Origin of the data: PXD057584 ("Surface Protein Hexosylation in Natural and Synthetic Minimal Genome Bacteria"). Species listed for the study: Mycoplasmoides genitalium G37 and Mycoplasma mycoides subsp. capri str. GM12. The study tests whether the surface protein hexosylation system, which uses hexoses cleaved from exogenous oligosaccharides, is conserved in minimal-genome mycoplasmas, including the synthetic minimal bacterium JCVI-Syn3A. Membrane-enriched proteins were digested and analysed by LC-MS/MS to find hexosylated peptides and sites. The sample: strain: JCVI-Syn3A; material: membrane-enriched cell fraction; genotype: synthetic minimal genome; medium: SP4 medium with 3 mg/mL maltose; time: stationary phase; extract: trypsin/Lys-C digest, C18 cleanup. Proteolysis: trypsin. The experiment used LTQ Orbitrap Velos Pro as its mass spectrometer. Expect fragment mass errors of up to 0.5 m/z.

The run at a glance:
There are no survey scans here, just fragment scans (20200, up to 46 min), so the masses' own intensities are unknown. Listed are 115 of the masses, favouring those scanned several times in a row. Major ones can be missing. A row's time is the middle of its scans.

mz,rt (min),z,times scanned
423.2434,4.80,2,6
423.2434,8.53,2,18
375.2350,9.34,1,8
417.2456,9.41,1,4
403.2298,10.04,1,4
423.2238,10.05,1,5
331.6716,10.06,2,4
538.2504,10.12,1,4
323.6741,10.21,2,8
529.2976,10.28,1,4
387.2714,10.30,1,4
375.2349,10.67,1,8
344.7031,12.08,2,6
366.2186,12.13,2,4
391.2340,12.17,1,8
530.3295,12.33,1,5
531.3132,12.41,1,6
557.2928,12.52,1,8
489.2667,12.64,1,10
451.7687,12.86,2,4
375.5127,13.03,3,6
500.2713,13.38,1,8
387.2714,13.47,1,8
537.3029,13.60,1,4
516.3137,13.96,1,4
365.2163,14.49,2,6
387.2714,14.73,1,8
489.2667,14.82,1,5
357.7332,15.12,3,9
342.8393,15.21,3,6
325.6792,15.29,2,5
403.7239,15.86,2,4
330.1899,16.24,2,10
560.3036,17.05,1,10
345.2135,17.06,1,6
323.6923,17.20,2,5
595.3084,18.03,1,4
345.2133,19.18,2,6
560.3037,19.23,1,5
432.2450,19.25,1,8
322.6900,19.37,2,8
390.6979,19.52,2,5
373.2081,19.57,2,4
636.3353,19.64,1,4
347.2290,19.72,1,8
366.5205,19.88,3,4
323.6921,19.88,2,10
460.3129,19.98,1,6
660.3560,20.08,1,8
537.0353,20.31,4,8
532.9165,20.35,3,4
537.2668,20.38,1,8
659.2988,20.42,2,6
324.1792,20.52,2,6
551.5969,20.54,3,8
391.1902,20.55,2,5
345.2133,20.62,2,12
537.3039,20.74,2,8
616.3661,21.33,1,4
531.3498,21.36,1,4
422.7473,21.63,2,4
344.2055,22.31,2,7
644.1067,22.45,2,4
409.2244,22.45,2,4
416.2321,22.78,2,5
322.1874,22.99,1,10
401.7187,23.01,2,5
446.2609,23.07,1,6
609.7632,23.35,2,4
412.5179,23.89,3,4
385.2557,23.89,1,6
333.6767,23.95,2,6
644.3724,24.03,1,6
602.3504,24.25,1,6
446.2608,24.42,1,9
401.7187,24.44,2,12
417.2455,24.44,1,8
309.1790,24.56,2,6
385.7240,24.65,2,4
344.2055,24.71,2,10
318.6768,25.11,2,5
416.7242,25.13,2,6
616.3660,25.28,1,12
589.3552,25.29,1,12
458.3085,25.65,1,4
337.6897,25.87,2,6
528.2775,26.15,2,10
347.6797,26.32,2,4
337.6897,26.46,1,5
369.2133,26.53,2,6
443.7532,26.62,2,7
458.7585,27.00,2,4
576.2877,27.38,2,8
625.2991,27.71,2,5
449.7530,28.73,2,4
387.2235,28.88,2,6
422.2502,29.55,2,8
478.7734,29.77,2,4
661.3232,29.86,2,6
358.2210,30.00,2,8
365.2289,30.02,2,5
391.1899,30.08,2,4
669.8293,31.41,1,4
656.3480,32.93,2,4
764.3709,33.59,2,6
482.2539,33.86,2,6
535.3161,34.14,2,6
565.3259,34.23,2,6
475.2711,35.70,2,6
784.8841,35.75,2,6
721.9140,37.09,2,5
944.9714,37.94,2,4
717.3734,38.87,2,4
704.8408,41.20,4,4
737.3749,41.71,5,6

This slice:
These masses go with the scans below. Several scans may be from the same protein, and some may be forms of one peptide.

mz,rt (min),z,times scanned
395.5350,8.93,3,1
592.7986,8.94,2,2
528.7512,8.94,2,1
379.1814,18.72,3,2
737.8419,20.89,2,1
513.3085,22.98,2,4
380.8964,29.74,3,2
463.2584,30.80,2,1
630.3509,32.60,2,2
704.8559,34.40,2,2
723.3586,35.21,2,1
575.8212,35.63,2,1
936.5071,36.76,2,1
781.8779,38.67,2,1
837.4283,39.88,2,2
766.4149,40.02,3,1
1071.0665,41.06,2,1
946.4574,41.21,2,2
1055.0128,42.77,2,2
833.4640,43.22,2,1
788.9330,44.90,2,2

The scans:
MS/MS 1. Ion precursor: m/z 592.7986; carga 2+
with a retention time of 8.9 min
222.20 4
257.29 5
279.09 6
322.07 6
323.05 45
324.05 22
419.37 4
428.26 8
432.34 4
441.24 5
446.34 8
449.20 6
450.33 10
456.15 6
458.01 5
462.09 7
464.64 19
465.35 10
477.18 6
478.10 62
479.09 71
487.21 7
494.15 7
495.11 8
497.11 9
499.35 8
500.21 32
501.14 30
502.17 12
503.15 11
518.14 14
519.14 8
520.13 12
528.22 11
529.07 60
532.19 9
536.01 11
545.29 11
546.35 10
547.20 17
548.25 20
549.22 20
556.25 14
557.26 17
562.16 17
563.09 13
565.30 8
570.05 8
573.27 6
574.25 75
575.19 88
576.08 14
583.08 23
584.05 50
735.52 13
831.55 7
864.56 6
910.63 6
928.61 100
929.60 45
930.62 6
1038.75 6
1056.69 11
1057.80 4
Interpreted peaks:
257.29: b2
432.34: y4-H2O
450.33: y4
464.64: y8(2+)
529.07: y9(2+)
547.20: y5-H2O
548.25: y5-NH3
565.30: y5
584.05: precursor-H2O(2+)
735.52: b6
864.56: b7
928.61: y8
929.60: y8 isotope
1056.69: y9
1057.80: y9 isotope
Candidate: KKPHEDESSK (high)
Protein: Protein translocase subunit SecA (secA, Q6MUE3, Mycoplasma mycoides)

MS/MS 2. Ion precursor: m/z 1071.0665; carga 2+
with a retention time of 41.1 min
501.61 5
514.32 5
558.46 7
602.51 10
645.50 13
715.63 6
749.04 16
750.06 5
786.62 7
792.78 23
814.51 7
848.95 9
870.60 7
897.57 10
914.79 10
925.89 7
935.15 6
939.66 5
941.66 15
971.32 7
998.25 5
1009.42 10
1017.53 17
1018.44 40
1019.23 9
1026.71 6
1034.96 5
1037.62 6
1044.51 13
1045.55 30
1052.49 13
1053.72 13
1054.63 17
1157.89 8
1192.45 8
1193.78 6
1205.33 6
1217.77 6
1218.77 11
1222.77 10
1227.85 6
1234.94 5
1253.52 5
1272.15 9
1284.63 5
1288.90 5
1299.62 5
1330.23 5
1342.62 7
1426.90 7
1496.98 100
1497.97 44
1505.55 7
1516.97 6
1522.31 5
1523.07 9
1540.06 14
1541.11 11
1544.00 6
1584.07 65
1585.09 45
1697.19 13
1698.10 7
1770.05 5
Interpreted peaks:
501.61: y4
558.46: b5
602.51: y5
645.50: b6
715.63: y6
749.04: y13(2+)
786.62: y7
792.78: y14(2+)
870.60: b8
914.79: y8
971.32: y17(2+)
1026.71: y18-H2O(2+)
1157.89: y10
1227.85: b11
1426.90: b13
1496.98: y13
1497.97: y13 isotope
1540.06: b14
1541.11: b14 isotope
1584.07: y14
1585.09: y14 isotope
1697.19: y15
1698.10: y15 isotope
Candidate: AEMIISPQNDQQAITQLIK (high)
Protein: Protein translocase subunit SecA (secA, Q6MUE3, Mycoplasma mycoides)

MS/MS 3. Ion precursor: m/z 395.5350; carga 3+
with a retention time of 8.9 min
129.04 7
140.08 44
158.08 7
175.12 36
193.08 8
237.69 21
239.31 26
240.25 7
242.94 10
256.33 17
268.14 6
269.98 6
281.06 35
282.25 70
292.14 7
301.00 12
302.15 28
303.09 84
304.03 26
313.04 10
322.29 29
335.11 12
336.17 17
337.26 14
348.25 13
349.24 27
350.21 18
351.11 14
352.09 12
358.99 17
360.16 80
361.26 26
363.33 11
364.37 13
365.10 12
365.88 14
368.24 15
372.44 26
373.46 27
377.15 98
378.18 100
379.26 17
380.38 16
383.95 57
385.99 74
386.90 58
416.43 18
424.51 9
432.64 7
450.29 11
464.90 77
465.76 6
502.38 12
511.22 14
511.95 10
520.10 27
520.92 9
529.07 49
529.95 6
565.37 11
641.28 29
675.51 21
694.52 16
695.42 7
Same neutral mass as scan 1, in a different charge state and at about the same time. Shared peaks include that scan's y4, y5, y8(2+) and y9(2+).
Interpreted peaks:
336.17: b3-H2O
368.24: b6(2+)
416.43: y7(2+)
432.64: b7(2+)
450.29: y4
464.90: y8(2+)
529.07: y9(2+)
565.37: y5
Candidate: KKPHEDESSK (high)
Protein: Protein translocase subunit SecA (secA, Q6MUE3, Mycoplasma mycoides)

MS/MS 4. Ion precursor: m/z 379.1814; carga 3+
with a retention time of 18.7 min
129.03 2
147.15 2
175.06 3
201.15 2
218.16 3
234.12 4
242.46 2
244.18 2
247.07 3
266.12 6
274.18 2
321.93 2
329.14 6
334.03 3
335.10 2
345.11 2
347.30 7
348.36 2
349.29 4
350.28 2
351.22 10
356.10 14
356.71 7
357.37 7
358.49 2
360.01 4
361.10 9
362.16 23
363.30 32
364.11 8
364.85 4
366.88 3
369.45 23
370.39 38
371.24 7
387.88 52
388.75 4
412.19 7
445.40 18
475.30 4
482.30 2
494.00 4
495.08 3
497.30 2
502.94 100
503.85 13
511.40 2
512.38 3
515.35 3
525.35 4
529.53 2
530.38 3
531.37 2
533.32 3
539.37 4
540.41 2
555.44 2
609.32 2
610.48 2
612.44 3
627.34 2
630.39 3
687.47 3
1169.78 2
Interpreted peaks:
129.03: y1-H2O
247.07: b2
334.03: a3
362.16: b3
366.88: b6(2+)
387.88: y6(2+)
445.40: y7(2+)
475.30: b4
502.94: y8(2+)
533.32: y4
Candidate: MDDIKEQEK (fairly high)
Protein: Protein translocase subunit SecA (secA, Q6MUE3, Mycoplasma mycoides)

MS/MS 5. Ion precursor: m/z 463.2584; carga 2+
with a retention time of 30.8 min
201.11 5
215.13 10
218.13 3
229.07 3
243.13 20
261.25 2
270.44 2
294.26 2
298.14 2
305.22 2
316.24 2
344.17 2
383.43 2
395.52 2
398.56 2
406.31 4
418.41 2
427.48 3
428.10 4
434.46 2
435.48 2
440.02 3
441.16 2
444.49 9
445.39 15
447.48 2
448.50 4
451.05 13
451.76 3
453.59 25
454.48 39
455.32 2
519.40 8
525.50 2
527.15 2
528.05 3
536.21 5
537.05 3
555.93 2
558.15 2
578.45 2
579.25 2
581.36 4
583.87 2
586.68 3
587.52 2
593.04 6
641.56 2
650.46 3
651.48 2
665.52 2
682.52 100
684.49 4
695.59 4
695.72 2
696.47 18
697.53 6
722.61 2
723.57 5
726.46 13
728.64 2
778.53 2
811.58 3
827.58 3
Interpreted peaks: none
Candidate: no confident match

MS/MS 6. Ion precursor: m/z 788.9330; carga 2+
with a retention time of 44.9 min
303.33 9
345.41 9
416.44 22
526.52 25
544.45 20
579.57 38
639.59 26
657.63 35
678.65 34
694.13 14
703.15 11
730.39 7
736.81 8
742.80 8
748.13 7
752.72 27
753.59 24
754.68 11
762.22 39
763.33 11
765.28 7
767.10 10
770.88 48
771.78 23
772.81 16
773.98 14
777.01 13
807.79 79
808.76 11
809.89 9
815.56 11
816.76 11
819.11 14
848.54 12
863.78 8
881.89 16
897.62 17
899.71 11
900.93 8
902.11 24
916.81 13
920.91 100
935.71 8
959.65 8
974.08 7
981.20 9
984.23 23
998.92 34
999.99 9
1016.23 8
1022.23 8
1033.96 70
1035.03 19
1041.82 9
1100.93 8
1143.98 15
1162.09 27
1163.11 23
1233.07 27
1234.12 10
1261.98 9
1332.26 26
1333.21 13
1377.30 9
Interpreted peaks:
345.41: y3
416.44: y4
526.52: b5-H2O
544.45: b5
579.57: y5
639.59: b6-H2O
657.63: b6
678.65: y6
742.80: a7
752.72: b7-H2O
770.88: b7
771.78: b7 isotope
807.79: y7
808.76: y7 isotope
881.89: b8-H2O
899.71: b8
920.91: y8
998.92: b9
999.99: b9 isotope
1033.96: y9
1035.03: y9 isotope
1143.98: b10-H2O
1162.09: b10
1163.11: b10 isotope
1233.07: b11
1234.12: b11 isotope
1261.98: y11
Candidate: SLDDILIEVYAVAR (high)
Protein: Protein translocase subunit SecA (secA, Q6MUE3, Mycoplasma mycoides)

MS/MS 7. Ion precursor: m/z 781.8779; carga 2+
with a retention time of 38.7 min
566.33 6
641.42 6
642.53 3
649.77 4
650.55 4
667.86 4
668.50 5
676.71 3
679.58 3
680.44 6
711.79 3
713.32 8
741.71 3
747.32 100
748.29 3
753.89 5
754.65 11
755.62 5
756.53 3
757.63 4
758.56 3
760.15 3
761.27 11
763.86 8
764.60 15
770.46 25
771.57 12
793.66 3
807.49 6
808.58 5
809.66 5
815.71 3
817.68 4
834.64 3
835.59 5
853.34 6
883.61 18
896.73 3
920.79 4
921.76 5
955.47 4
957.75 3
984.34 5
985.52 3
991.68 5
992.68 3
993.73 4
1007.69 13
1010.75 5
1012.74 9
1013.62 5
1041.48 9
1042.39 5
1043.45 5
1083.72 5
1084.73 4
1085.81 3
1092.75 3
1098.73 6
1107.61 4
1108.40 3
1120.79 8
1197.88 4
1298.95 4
Interpreted peaks:
566.33: y4
680.44: b6
713.32: y5
770.46: y6
771.57: y6 isotope
883.61: y7
1012.74: y8
1013.62: y8 isotope
1083.72: y9
1084.73: y9 isotope
Candidate: YTTNAELGFDYLR (high)
Protein: Protein translocase subunit SecA (secA, Q6MUE3, Mycoplasma mycoides)

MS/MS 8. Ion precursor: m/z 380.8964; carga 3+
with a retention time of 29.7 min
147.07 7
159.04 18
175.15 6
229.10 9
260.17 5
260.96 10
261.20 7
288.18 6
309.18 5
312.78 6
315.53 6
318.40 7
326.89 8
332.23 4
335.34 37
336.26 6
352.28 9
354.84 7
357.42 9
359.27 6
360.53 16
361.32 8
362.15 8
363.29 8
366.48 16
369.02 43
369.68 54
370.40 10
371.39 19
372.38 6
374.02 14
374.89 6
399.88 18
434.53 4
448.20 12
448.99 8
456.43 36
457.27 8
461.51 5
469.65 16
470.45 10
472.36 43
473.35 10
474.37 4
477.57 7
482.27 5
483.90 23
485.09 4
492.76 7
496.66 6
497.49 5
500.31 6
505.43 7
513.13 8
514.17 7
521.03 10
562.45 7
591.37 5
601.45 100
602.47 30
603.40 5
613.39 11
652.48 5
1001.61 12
Interpreted peaks:
159.04: immonium W
175.15: y1
335.34: b5(2+)
371.39: y6(2+)
399.88: y7(2+)
434.53: b7(2+)
472.36: y4
473.35: y4 isotope
483.90: b8(2+)
513.13: b4
Candidate: WRGIRPTVR (medium)

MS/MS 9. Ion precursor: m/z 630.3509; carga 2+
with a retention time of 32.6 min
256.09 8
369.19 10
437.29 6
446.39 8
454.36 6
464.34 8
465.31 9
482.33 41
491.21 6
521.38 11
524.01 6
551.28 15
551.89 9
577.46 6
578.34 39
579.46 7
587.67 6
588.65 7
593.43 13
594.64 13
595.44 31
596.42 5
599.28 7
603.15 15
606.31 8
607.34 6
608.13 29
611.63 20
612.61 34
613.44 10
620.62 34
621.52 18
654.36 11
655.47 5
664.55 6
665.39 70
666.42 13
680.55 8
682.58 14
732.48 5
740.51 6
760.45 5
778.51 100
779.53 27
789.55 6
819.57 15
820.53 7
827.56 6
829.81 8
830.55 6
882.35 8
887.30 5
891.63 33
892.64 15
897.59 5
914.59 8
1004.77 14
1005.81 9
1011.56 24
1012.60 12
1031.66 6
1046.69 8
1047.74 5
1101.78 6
Interpreted peaks:
256.09: b2
369.19: b3
446.39: y9(2+) or y4-H2O
454.36: a4
464.34: y4 or b4-H2O
482.33: b4
521.38: y5
577.46: b5-H2O
578.34: y6
579.46: y6 isotope
595.44: b5
596.42: b5 isotope
664.55: b6-H2O
665.39: y7
666.42: y7 isotope
682.58: b6
760.45: y8-H2O
778.51: y8
779.53: y8 isotope
891.63: y9
892.64: y9 isotope
897.59: b9
1004.77: y10
1005.81: y10 isotope
1101.78: y11
Candidate: (+57.02)-TPLIISGGTSTR (fairly high)
Protein: Protein translocase subunit SecA (secA, Q6MUE3, Mycoplasma mycoides)

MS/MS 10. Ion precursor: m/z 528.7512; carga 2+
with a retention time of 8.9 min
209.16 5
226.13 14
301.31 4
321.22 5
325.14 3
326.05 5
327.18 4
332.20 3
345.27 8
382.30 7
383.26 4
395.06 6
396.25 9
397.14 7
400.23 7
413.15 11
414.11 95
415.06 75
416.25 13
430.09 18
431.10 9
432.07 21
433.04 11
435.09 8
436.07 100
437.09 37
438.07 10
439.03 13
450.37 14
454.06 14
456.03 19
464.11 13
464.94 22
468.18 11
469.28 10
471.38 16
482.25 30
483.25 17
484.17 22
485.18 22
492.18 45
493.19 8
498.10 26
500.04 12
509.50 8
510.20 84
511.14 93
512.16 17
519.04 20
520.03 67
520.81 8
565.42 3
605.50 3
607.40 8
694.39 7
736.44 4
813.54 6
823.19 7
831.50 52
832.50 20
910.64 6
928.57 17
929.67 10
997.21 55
Compared with scan 1, this peptide measures about 128.09 Da lighter. Recurring here: that scan's y4, y5, y8 and y8(2+). Moved by the same mass: scan 1's b6 to 607.40 (b5 here), b7 to 736.44 (b6 here).
Interpreted peaks:
209.16: b2-NH3
226.13: b2
321.22: y3
345.27: b3-H2O
450.37: y4
456.03: b8(2+) or y8-H2O(2+)
464.94: y8(2+)
492.18: b4
493.19: b4 isotope
520.03: precursor-H2O(2+)
565.42: y5
607.40: b5
694.39: y6
736.44: b6
813.54: y7-H2O
831.50: y7
832.50: y7 isotope
928.57: y8
929.67: y8 isotope
Candidate: KPHEDESSK (high)
Protein: Protein translocase subunit SecA (secA, Q6MUE3, Mycoplasma mycoides)

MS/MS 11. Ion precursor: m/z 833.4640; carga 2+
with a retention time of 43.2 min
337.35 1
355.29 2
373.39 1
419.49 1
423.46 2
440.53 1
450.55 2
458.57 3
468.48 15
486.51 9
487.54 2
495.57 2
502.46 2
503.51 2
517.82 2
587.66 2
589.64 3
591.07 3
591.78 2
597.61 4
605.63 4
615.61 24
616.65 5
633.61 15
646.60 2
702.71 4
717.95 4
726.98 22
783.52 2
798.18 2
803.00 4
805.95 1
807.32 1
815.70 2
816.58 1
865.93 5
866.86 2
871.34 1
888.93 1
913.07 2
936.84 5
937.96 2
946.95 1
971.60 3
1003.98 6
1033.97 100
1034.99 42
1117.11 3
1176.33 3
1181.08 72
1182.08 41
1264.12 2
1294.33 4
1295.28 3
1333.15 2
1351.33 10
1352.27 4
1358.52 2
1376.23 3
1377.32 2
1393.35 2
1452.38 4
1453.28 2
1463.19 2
Interpreted peaks:
468.48: b5-H2O
486.51: b5
487.54: b5 isotope
589.64: y6
591.07: y11(2+)
605.63: a6
615.61: b6-H2O
616.65: b6-H2O isotope
633.61: b6
865.93: y8
866.86: y8 isotope
1033.97: y10
1034.99: y10 isotope
1181.08: y11
1182.08: y11 isotope
1376.23: b13
1377.32: b13 isotope
1463.19: b14
Candidate: TLTGIFPAYLNALSGK (high)
Protein: Protein translocase subunit SecA (secA, Q6MUE3, Mycoplasma mycoides)

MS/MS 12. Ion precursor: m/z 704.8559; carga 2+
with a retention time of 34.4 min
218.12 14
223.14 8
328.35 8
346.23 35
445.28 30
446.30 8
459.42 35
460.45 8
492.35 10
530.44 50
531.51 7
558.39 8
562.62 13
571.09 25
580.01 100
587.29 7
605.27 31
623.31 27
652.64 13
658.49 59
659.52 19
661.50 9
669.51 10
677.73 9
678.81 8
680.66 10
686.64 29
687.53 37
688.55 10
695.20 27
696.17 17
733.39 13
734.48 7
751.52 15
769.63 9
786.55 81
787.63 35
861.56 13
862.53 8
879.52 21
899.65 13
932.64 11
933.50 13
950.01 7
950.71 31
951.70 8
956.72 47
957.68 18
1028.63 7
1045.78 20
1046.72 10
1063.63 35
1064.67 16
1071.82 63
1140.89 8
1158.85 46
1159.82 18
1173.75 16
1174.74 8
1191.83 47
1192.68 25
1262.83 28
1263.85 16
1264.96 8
Interpreted peaks:
218.12: y2
223.14: a2
328.35: y3-H2O
346.23: y3
459.42: y4
460.45: y4 isotope
492.35: b5-H2O
530.44: y5
531.51: y5 isotope
580.01: y11(2+)
623.31: b6
658.49: y6
659.52: y6 isotope
661.50: y12(2+)
733.39: b7-H2O
751.52: b7
769.63: y7-NH3
786.55: y7
787.63: y7 isotope
861.56: b8-H2O
879.52: b8
899.65: y8
932.64: b9-H2O
933.50: b9-NH3
950.71: b9
951.70: b9 isotope
956.72: y9
957.68: y9 isotope
1063.63: b10
1064.67: b10 isotope
1071.82: y10
1140.89: y11-H2O
1158.85: y11
1159.82: y11 isotope
1173.75: b11-H2O
1174.74: b11-H2O isotope
1191.83: b11
1192.68: b11 isotope
1262.83: b12
1263.85: b12 isotope
Candidate: SYSDGLQQALQAK (high)
Protein: Protein translocase subunit SecA (secA, Q6MUE3, Mycoplasma mycoides)

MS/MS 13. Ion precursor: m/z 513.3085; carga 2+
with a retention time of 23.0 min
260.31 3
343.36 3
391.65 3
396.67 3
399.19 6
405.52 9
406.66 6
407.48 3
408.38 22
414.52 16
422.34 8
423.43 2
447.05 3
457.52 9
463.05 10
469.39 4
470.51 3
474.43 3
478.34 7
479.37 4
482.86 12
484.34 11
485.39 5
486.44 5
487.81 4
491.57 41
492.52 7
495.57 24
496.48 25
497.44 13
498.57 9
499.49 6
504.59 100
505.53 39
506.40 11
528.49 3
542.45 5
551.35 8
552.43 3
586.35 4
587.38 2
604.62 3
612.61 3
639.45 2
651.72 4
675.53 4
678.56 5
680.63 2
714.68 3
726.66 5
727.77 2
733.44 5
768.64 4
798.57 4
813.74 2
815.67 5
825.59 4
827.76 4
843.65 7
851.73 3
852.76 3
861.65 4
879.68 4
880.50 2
Interpreted peaks:
405.52: y7-H2O(2+)
414.52: y7(2+)
463.05: y8(2+)
484.34: y4
485.39: y4 isotope
504.59: precursor-H2O(2+)
639.45: b6
Candidate: TPTNKPVIR (high)
Protein: Protein translocase subunit SecA (secA, Q6MUE3, Mycoplasma mycoides)

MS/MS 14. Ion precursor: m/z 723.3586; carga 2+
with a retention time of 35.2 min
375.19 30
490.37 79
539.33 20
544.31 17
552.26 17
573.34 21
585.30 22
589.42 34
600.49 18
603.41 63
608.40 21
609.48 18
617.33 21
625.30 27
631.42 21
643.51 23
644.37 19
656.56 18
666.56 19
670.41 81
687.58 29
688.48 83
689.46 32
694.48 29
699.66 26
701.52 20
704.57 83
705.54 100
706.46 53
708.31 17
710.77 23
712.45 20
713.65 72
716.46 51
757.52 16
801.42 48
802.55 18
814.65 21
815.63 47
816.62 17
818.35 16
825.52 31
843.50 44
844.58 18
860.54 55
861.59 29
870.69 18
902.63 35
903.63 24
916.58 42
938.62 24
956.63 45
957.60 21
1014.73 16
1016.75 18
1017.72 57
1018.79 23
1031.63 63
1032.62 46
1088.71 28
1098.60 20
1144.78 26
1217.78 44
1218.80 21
Interpreted peaks:
375.19: y3
490.37: y4
544.31: b5
603.41: y5
631.42: b6
712.45: b7-H2O
716.46: y6
815.63: y7
816.62: y7 isotope
825.52: b8-H2O
843.50: b8
844.58: b8 isotope
902.63: y8
903.63: y8 isotope
938.62: b9-H2O
956.63: b9
957.60: b9 isotope
1017.72: y9
1018.79: y9 isotope
1088.71: y10
1217.78: y11
1218.80: y11 isotope
Candidate: IDEADSVLIDEAR (high)
Protein: Protein translocase subunit SecA (secA, Q6MUE3, Mycoplasma mycoides)

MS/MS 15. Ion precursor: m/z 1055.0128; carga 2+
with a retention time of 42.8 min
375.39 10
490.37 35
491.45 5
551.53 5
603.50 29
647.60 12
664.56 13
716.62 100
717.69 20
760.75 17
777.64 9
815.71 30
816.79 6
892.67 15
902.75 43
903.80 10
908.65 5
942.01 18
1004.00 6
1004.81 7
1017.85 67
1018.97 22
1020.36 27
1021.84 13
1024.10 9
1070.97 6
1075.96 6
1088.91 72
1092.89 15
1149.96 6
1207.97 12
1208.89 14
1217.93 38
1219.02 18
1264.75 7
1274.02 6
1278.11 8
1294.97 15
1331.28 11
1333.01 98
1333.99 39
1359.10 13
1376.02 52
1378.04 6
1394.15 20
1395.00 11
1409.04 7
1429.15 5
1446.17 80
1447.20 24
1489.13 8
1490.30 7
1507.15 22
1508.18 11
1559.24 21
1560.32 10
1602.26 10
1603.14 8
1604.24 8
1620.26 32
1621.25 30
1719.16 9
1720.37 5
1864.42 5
Compared with scan 14, the neutral mass is about 663.31 Da heavier. Recurring here: that scan's y4, y5, y6, y7, y8, y9, y10 and y11. Moved by the same mass: that scan's b5 to 1207.97 (b10 here), b6 to 1294.97 (b11 here), b8 to 1507.15 (b13 here), b9 to 1620.26 (b14 here).
Interpreted peaks:
375.39: y3
490.37: y4
491.45: y4 isotope
551.53: b4
603.50: y5
647.60: b5-NH3
664.56: b5
716.62: y6
717.69: y6 isotope
760.75: b6-NH3
777.64: b6
815.71: y7
816.79: y7 isotope
892.67: b7
902.75: y8
903.80: y8 isotope
1004.81: b8-NH3
1017.85: y9
1018.97: y9 isotope
1021.84: b8
1070.97: y10-H2O
1075.96: b9-NH3
1088.91: y10
1092.89: b9
1207.97: b10
1217.93: y11
1219.02: y11 isotope
1294.97: b11
1333.01: y12
1333.99: y12 isotope
1376.02: b12-H2O
1429.15: y13-NH3
1446.17: y13
1447.20: y13 isotope
1489.13: b13-H2O
1490.30: b13-H2O isotope
1507.15: b13
1508.18: b13 isotope
1559.24: y14
1560.32: y14 isotope
1602.26: b14-H2O
1620.26: b14
1621.25: b14 isotope
1719.16: y15
Candidate: LNYC(+57.02)IIDEADSVLIDEAR (high)
Protein: Protein translocase subunit SecA (secA, Q6MUE3, Mycoplasma mycoides)

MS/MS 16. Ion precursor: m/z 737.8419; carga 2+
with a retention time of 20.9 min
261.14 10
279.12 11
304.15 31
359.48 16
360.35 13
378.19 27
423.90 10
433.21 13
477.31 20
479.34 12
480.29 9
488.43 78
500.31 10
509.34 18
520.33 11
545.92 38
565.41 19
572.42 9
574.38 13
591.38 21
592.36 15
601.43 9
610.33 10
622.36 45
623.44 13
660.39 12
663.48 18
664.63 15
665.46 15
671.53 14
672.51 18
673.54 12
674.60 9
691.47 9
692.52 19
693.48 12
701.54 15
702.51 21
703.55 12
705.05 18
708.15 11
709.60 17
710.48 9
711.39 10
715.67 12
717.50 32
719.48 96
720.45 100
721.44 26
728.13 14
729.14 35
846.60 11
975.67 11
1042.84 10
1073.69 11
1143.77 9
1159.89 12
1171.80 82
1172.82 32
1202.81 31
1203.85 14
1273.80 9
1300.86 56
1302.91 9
Interpreted peaks:
304.15: y2
359.48: y5(2+)
423.90: y6(2+)
433.21: y3
488.43: y7(2+)
500.31: b4
545.92: y8(2+)
572.42: y4-NH3
717.50: y5
729.14: precursor-H2O(2+)
846.60: y6
975.67: y7
1042.84: b8
1073.69: y8-NH3
1171.80: b9
1172.82: b9 isotope
1300.86: b10
Candidate: (+57.02)-VVEDEEQREER (medium)
Protein: Protein translocase subunit SecA (secA, Q6MUE3, Mycoplasma mycoides), if the peptide is right

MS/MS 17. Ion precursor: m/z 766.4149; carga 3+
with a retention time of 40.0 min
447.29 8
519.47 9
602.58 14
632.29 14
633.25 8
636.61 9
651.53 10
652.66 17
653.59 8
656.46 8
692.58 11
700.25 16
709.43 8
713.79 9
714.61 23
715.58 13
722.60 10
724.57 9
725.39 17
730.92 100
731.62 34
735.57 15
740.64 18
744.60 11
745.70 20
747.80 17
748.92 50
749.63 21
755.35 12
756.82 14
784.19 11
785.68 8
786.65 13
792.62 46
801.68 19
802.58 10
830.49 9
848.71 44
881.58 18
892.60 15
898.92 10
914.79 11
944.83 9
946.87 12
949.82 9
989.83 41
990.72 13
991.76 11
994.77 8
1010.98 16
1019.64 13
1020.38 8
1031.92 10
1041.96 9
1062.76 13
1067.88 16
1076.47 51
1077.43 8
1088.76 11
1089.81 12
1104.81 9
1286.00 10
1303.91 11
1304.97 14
Compared with scan 2, the neutral mass is about 156.10 Da heavier. Shared peaks include scan 2's y5, y7, y8, y13(2+) and y14(2+). Shifted by that mass: that scan's b5 to 714.61 (b6 here), b6 to 801.68 (b7 here).
Interpreted peaks:
602.58: y5
636.61: y11(2+)
692.58: b12(2+)
714.61: b6
748.92: y13(2+)
756.82: b13(2+)
786.65: y7
792.62: y14(2+)
801.68: b7
802.58: b7 isotope
848.71: b15(2+)
881.58: b8-NH3
914.79: y8
1019.64: b18(2+)
1076.47: b19(2+)
Candidate: RAEMIISPQNDQQAITQLIK (high)
Protein: Protein translocase subunit SecA (secA, Q6MUE3, Mycoplasma mycoides)

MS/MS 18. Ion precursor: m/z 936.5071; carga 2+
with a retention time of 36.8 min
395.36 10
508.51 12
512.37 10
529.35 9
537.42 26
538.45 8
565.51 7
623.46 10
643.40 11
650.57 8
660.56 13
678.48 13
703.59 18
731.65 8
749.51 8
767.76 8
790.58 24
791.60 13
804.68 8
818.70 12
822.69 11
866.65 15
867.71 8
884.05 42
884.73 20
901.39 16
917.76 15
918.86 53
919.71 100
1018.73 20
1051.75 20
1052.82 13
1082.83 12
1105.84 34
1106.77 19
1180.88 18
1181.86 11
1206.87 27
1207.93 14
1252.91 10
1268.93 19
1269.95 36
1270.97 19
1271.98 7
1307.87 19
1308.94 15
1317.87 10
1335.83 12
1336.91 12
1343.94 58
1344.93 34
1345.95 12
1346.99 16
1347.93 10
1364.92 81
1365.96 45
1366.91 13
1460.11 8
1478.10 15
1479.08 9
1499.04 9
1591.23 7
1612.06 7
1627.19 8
Interpreted peaks:
395.36: b4
508.51: b5
565.51: b6
703.59: y6
749.51: b8-H2O
767.76: b8
790.58: y7
791.60: y7 isotope
901.39: y17(2+)
919.71: y8
1018.73: y9
1082.83: b11
1105.84: y10
1106.77: y10 isotope
1206.87: y11
1207.93: y11 isotope
1307.87: y12
1308.94: y12 isotope
1364.92: y13
1365.96: y13 isotope
1478.10: y14
1479.08: y14 isotope
1591.23: y15
1627.19: b16
Candidate: APILIGTTSVESSEQIAR (high)
Protein: Protein translocase subunit SecA (secA, Q6MUE3, Mycoplasma mycoides)

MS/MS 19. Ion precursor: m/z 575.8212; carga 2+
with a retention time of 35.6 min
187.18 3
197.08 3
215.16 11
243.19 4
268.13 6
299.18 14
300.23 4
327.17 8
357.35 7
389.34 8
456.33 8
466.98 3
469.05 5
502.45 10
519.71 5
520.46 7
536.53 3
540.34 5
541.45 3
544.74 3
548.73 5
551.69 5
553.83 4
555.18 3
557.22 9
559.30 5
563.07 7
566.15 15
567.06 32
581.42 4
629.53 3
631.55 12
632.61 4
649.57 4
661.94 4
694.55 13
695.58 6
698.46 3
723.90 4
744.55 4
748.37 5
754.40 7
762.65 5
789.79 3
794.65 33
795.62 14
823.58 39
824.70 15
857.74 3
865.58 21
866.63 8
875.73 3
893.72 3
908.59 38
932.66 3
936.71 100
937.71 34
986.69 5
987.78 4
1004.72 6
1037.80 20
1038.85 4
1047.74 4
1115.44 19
Interpreted peaks:
215.16: b2
357.35: b4
389.34: y3
469.05: y8(2+)
502.45: y4
520.46: b5
567.06: precursor-H2O(2+)
631.55: y5
632.61: y5 isotope
649.57: b6
744.55: b7-H2O
762.65: b7
794.65: y6
795.62: y6 isotope
857.74: b8-H2O
865.58: y7
866.63: y7 isotope
875.73: b8
936.71: y8
937.71: y8 isotope
986.69: b9-H2O
987.78: b9-H2O isotope
1004.72: b9
1037.80: y9
1038.85: y9 isotope
Candidate: ITAAYELIEK (high)
Protein: Protein translocase subunit SecA (secA, Q6MUE3, Mycoplasma mycoides)

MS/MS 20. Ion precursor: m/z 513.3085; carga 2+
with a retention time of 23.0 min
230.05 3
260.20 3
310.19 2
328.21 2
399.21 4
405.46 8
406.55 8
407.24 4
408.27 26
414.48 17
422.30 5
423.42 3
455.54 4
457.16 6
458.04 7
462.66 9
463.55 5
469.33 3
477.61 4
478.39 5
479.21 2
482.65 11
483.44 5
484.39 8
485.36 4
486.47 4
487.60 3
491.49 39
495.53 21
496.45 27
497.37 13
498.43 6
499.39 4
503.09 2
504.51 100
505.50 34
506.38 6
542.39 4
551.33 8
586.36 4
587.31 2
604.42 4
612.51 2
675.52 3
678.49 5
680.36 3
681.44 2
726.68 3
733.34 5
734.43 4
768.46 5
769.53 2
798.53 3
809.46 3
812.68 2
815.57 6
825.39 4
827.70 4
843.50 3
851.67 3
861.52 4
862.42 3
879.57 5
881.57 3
The same precursor as scan 13 and at about the same time. Recurring here: that scan's y4, y7(2+) and y8(2+).
Interpreted peaks:
414.48: y7(2+)
462.66: y8(2+)
484.39: y4
504.51: precursor-H2O(2+)
542.39: b5
612.51: y5
809.46: y7-H2O
Candidate: TPTNKPVIR (medium)
Protein: Protein translocase subunit SecA (secA, Q6MUE3, Mycoplasma mycoides), if the peptide is right

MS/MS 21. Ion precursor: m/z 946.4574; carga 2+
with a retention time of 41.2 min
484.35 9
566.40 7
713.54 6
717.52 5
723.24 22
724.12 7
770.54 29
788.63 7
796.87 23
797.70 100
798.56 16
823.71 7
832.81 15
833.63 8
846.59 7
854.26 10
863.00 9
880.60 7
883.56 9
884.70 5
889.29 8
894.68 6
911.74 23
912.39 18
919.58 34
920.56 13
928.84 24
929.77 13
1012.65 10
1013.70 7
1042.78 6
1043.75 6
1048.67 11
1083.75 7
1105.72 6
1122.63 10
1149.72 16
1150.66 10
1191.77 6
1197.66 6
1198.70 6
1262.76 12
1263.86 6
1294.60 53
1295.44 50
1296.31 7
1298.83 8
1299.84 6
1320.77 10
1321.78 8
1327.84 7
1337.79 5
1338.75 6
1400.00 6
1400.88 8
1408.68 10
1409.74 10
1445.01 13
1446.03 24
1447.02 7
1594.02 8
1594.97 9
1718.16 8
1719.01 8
Compared with scan 7, the neutral mass is about 329.16 Da heavier. Shared peaks include scan 7's y5, y6, y7, y8 and y9.
Interpreted peaks:
713.54: y5
770.54: y6
832.81: y14(2+)
880.60: b8
883.56: y7
884.70: y7 isotope
889.29: y15(2+)
1012.65: y8
1013.70: y8 isotope
1083.75: y9
1105.72: b10-NH3
1122.63: b10
1197.66: y10
1298.83: y11
1299.84: y11 isotope
Candidate: DITYTTNAELGFDYLR (fairly high)
Protein: Protein translocase subunit SecA (secA, Q6MUE3, Mycoplasma mycoides)

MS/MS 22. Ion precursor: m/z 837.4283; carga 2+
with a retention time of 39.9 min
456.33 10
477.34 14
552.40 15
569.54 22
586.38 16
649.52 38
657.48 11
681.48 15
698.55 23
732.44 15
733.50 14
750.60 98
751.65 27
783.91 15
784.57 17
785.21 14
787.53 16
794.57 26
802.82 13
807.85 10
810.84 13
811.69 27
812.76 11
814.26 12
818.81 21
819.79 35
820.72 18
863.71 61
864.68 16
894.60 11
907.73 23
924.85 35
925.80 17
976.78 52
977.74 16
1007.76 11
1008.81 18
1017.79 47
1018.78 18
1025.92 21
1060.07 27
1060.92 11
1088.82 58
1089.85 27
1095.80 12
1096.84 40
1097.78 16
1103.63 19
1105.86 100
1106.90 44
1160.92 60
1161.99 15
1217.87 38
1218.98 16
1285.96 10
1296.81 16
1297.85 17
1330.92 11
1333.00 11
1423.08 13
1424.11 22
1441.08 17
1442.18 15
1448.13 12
Interpreted peaks:
586.38: b5
657.48: b6
787.53: y7
1017.79: y9
1018.78: y9 isotope
1088.82: y10
1089.85: y10 isotope
1217.87: y11
1218.98: y11 isotope
1285.96: b12
1330.92: y12
Candidate: DDILEAN(+0.98)DLSVVIEK (low)
Protein: Protein translocase subunit SecA (secA, Q6MUE3, Mycoplasma mycoides), if the peptide is right

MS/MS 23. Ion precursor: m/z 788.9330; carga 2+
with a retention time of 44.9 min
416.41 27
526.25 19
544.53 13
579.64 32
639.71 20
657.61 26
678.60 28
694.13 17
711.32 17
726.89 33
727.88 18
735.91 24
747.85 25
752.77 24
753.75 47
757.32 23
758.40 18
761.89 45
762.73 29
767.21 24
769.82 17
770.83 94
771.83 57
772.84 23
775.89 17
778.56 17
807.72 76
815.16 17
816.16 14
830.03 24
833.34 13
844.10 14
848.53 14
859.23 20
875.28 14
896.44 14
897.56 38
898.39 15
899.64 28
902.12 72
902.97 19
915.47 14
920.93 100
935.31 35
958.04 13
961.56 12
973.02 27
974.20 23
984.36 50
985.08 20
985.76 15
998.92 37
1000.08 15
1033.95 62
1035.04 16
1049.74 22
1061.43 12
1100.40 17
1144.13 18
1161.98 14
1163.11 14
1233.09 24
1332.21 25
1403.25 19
Same precursor as scan 6 and at about the same time. The peaks in common include that scan's b10, b11, y4, y5, y6, y7, y8 and y9.
Interpreted peaks:
416.41: y4
544.53: b5
579.64: y5
639.71: b6-H2O
657.61: b6
678.60: y6
752.77: b7-H2O
770.83: b7
771.83: b7 isotope
807.72: y7
899.64: b8
920.93: y8
998.92: b9
1000.08: b9 isotope
1033.95: y9
1035.04: y9 isotope
1161.98: b10
1233.09: b11
Candidate: SLDDILIEVYAVAR (high)
Protein: Protein translocase subunit SecA (secA, Q6MUE3, Mycoplasma mycoides)

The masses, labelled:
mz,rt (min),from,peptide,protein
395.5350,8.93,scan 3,KKPHEDESSK,secA
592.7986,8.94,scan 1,KKPHEDESSK,secA
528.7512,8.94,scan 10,KPHEDESSK,secA
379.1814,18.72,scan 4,MDDIKEQEK,secA
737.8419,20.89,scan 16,(+57.02)-VVEDEEQREER (uncertain),"secA, if the peptide is right"
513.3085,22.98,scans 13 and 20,TPTNKPVIR,secA
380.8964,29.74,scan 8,WRGIRPTVR (uncertain),-
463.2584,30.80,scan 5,unlabelled,-
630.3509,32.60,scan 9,(+57.02)-TPLIISGGTSTR,secA
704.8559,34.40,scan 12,SYSDGLQQALQAK,secA
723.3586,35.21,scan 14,IDEADSVLIDEAR,secA
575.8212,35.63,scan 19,ITAAYELIEK,secA
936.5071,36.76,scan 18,APILIGTTSVESSEQIAR,secA
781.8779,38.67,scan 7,YTTNAELGFDYLR,secA
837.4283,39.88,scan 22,DDILEAN(+0.98)DLSVVIEK (only a guess),"secA, if the peptide is right"
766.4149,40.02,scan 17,RAEMIISPQNDQQAITQLIK,secA
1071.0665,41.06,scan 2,AEMIISPQNDQQAITQLIK,secA
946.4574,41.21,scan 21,DITYTTNAELGFDYLR,secA
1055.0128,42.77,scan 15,LNYC(+57.02)IIDEADSVLIDEAR,secA
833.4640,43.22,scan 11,TLTGIFPAYLNALSGK,secA
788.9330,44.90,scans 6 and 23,SLDDILIEVYAVAR,secA

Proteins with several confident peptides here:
- Scans 1, 2, 3, 4, 6, 7, 9, 10, 11, 12, 13, 14, 15, 17, 18, 19, 21 and 23: 16 peptides of Protein translocase subunit SecA (secA, Q6MUE3, Mycoplasma mycoides). These scans cover residues 49-62, 99-114, 163-178, 193-222, 320-332, 384-392, 422-439, 621-630, 846-865, 915-923 and 931-940 of its 944 residues. Scans 16, 20 and 22 may belong here too.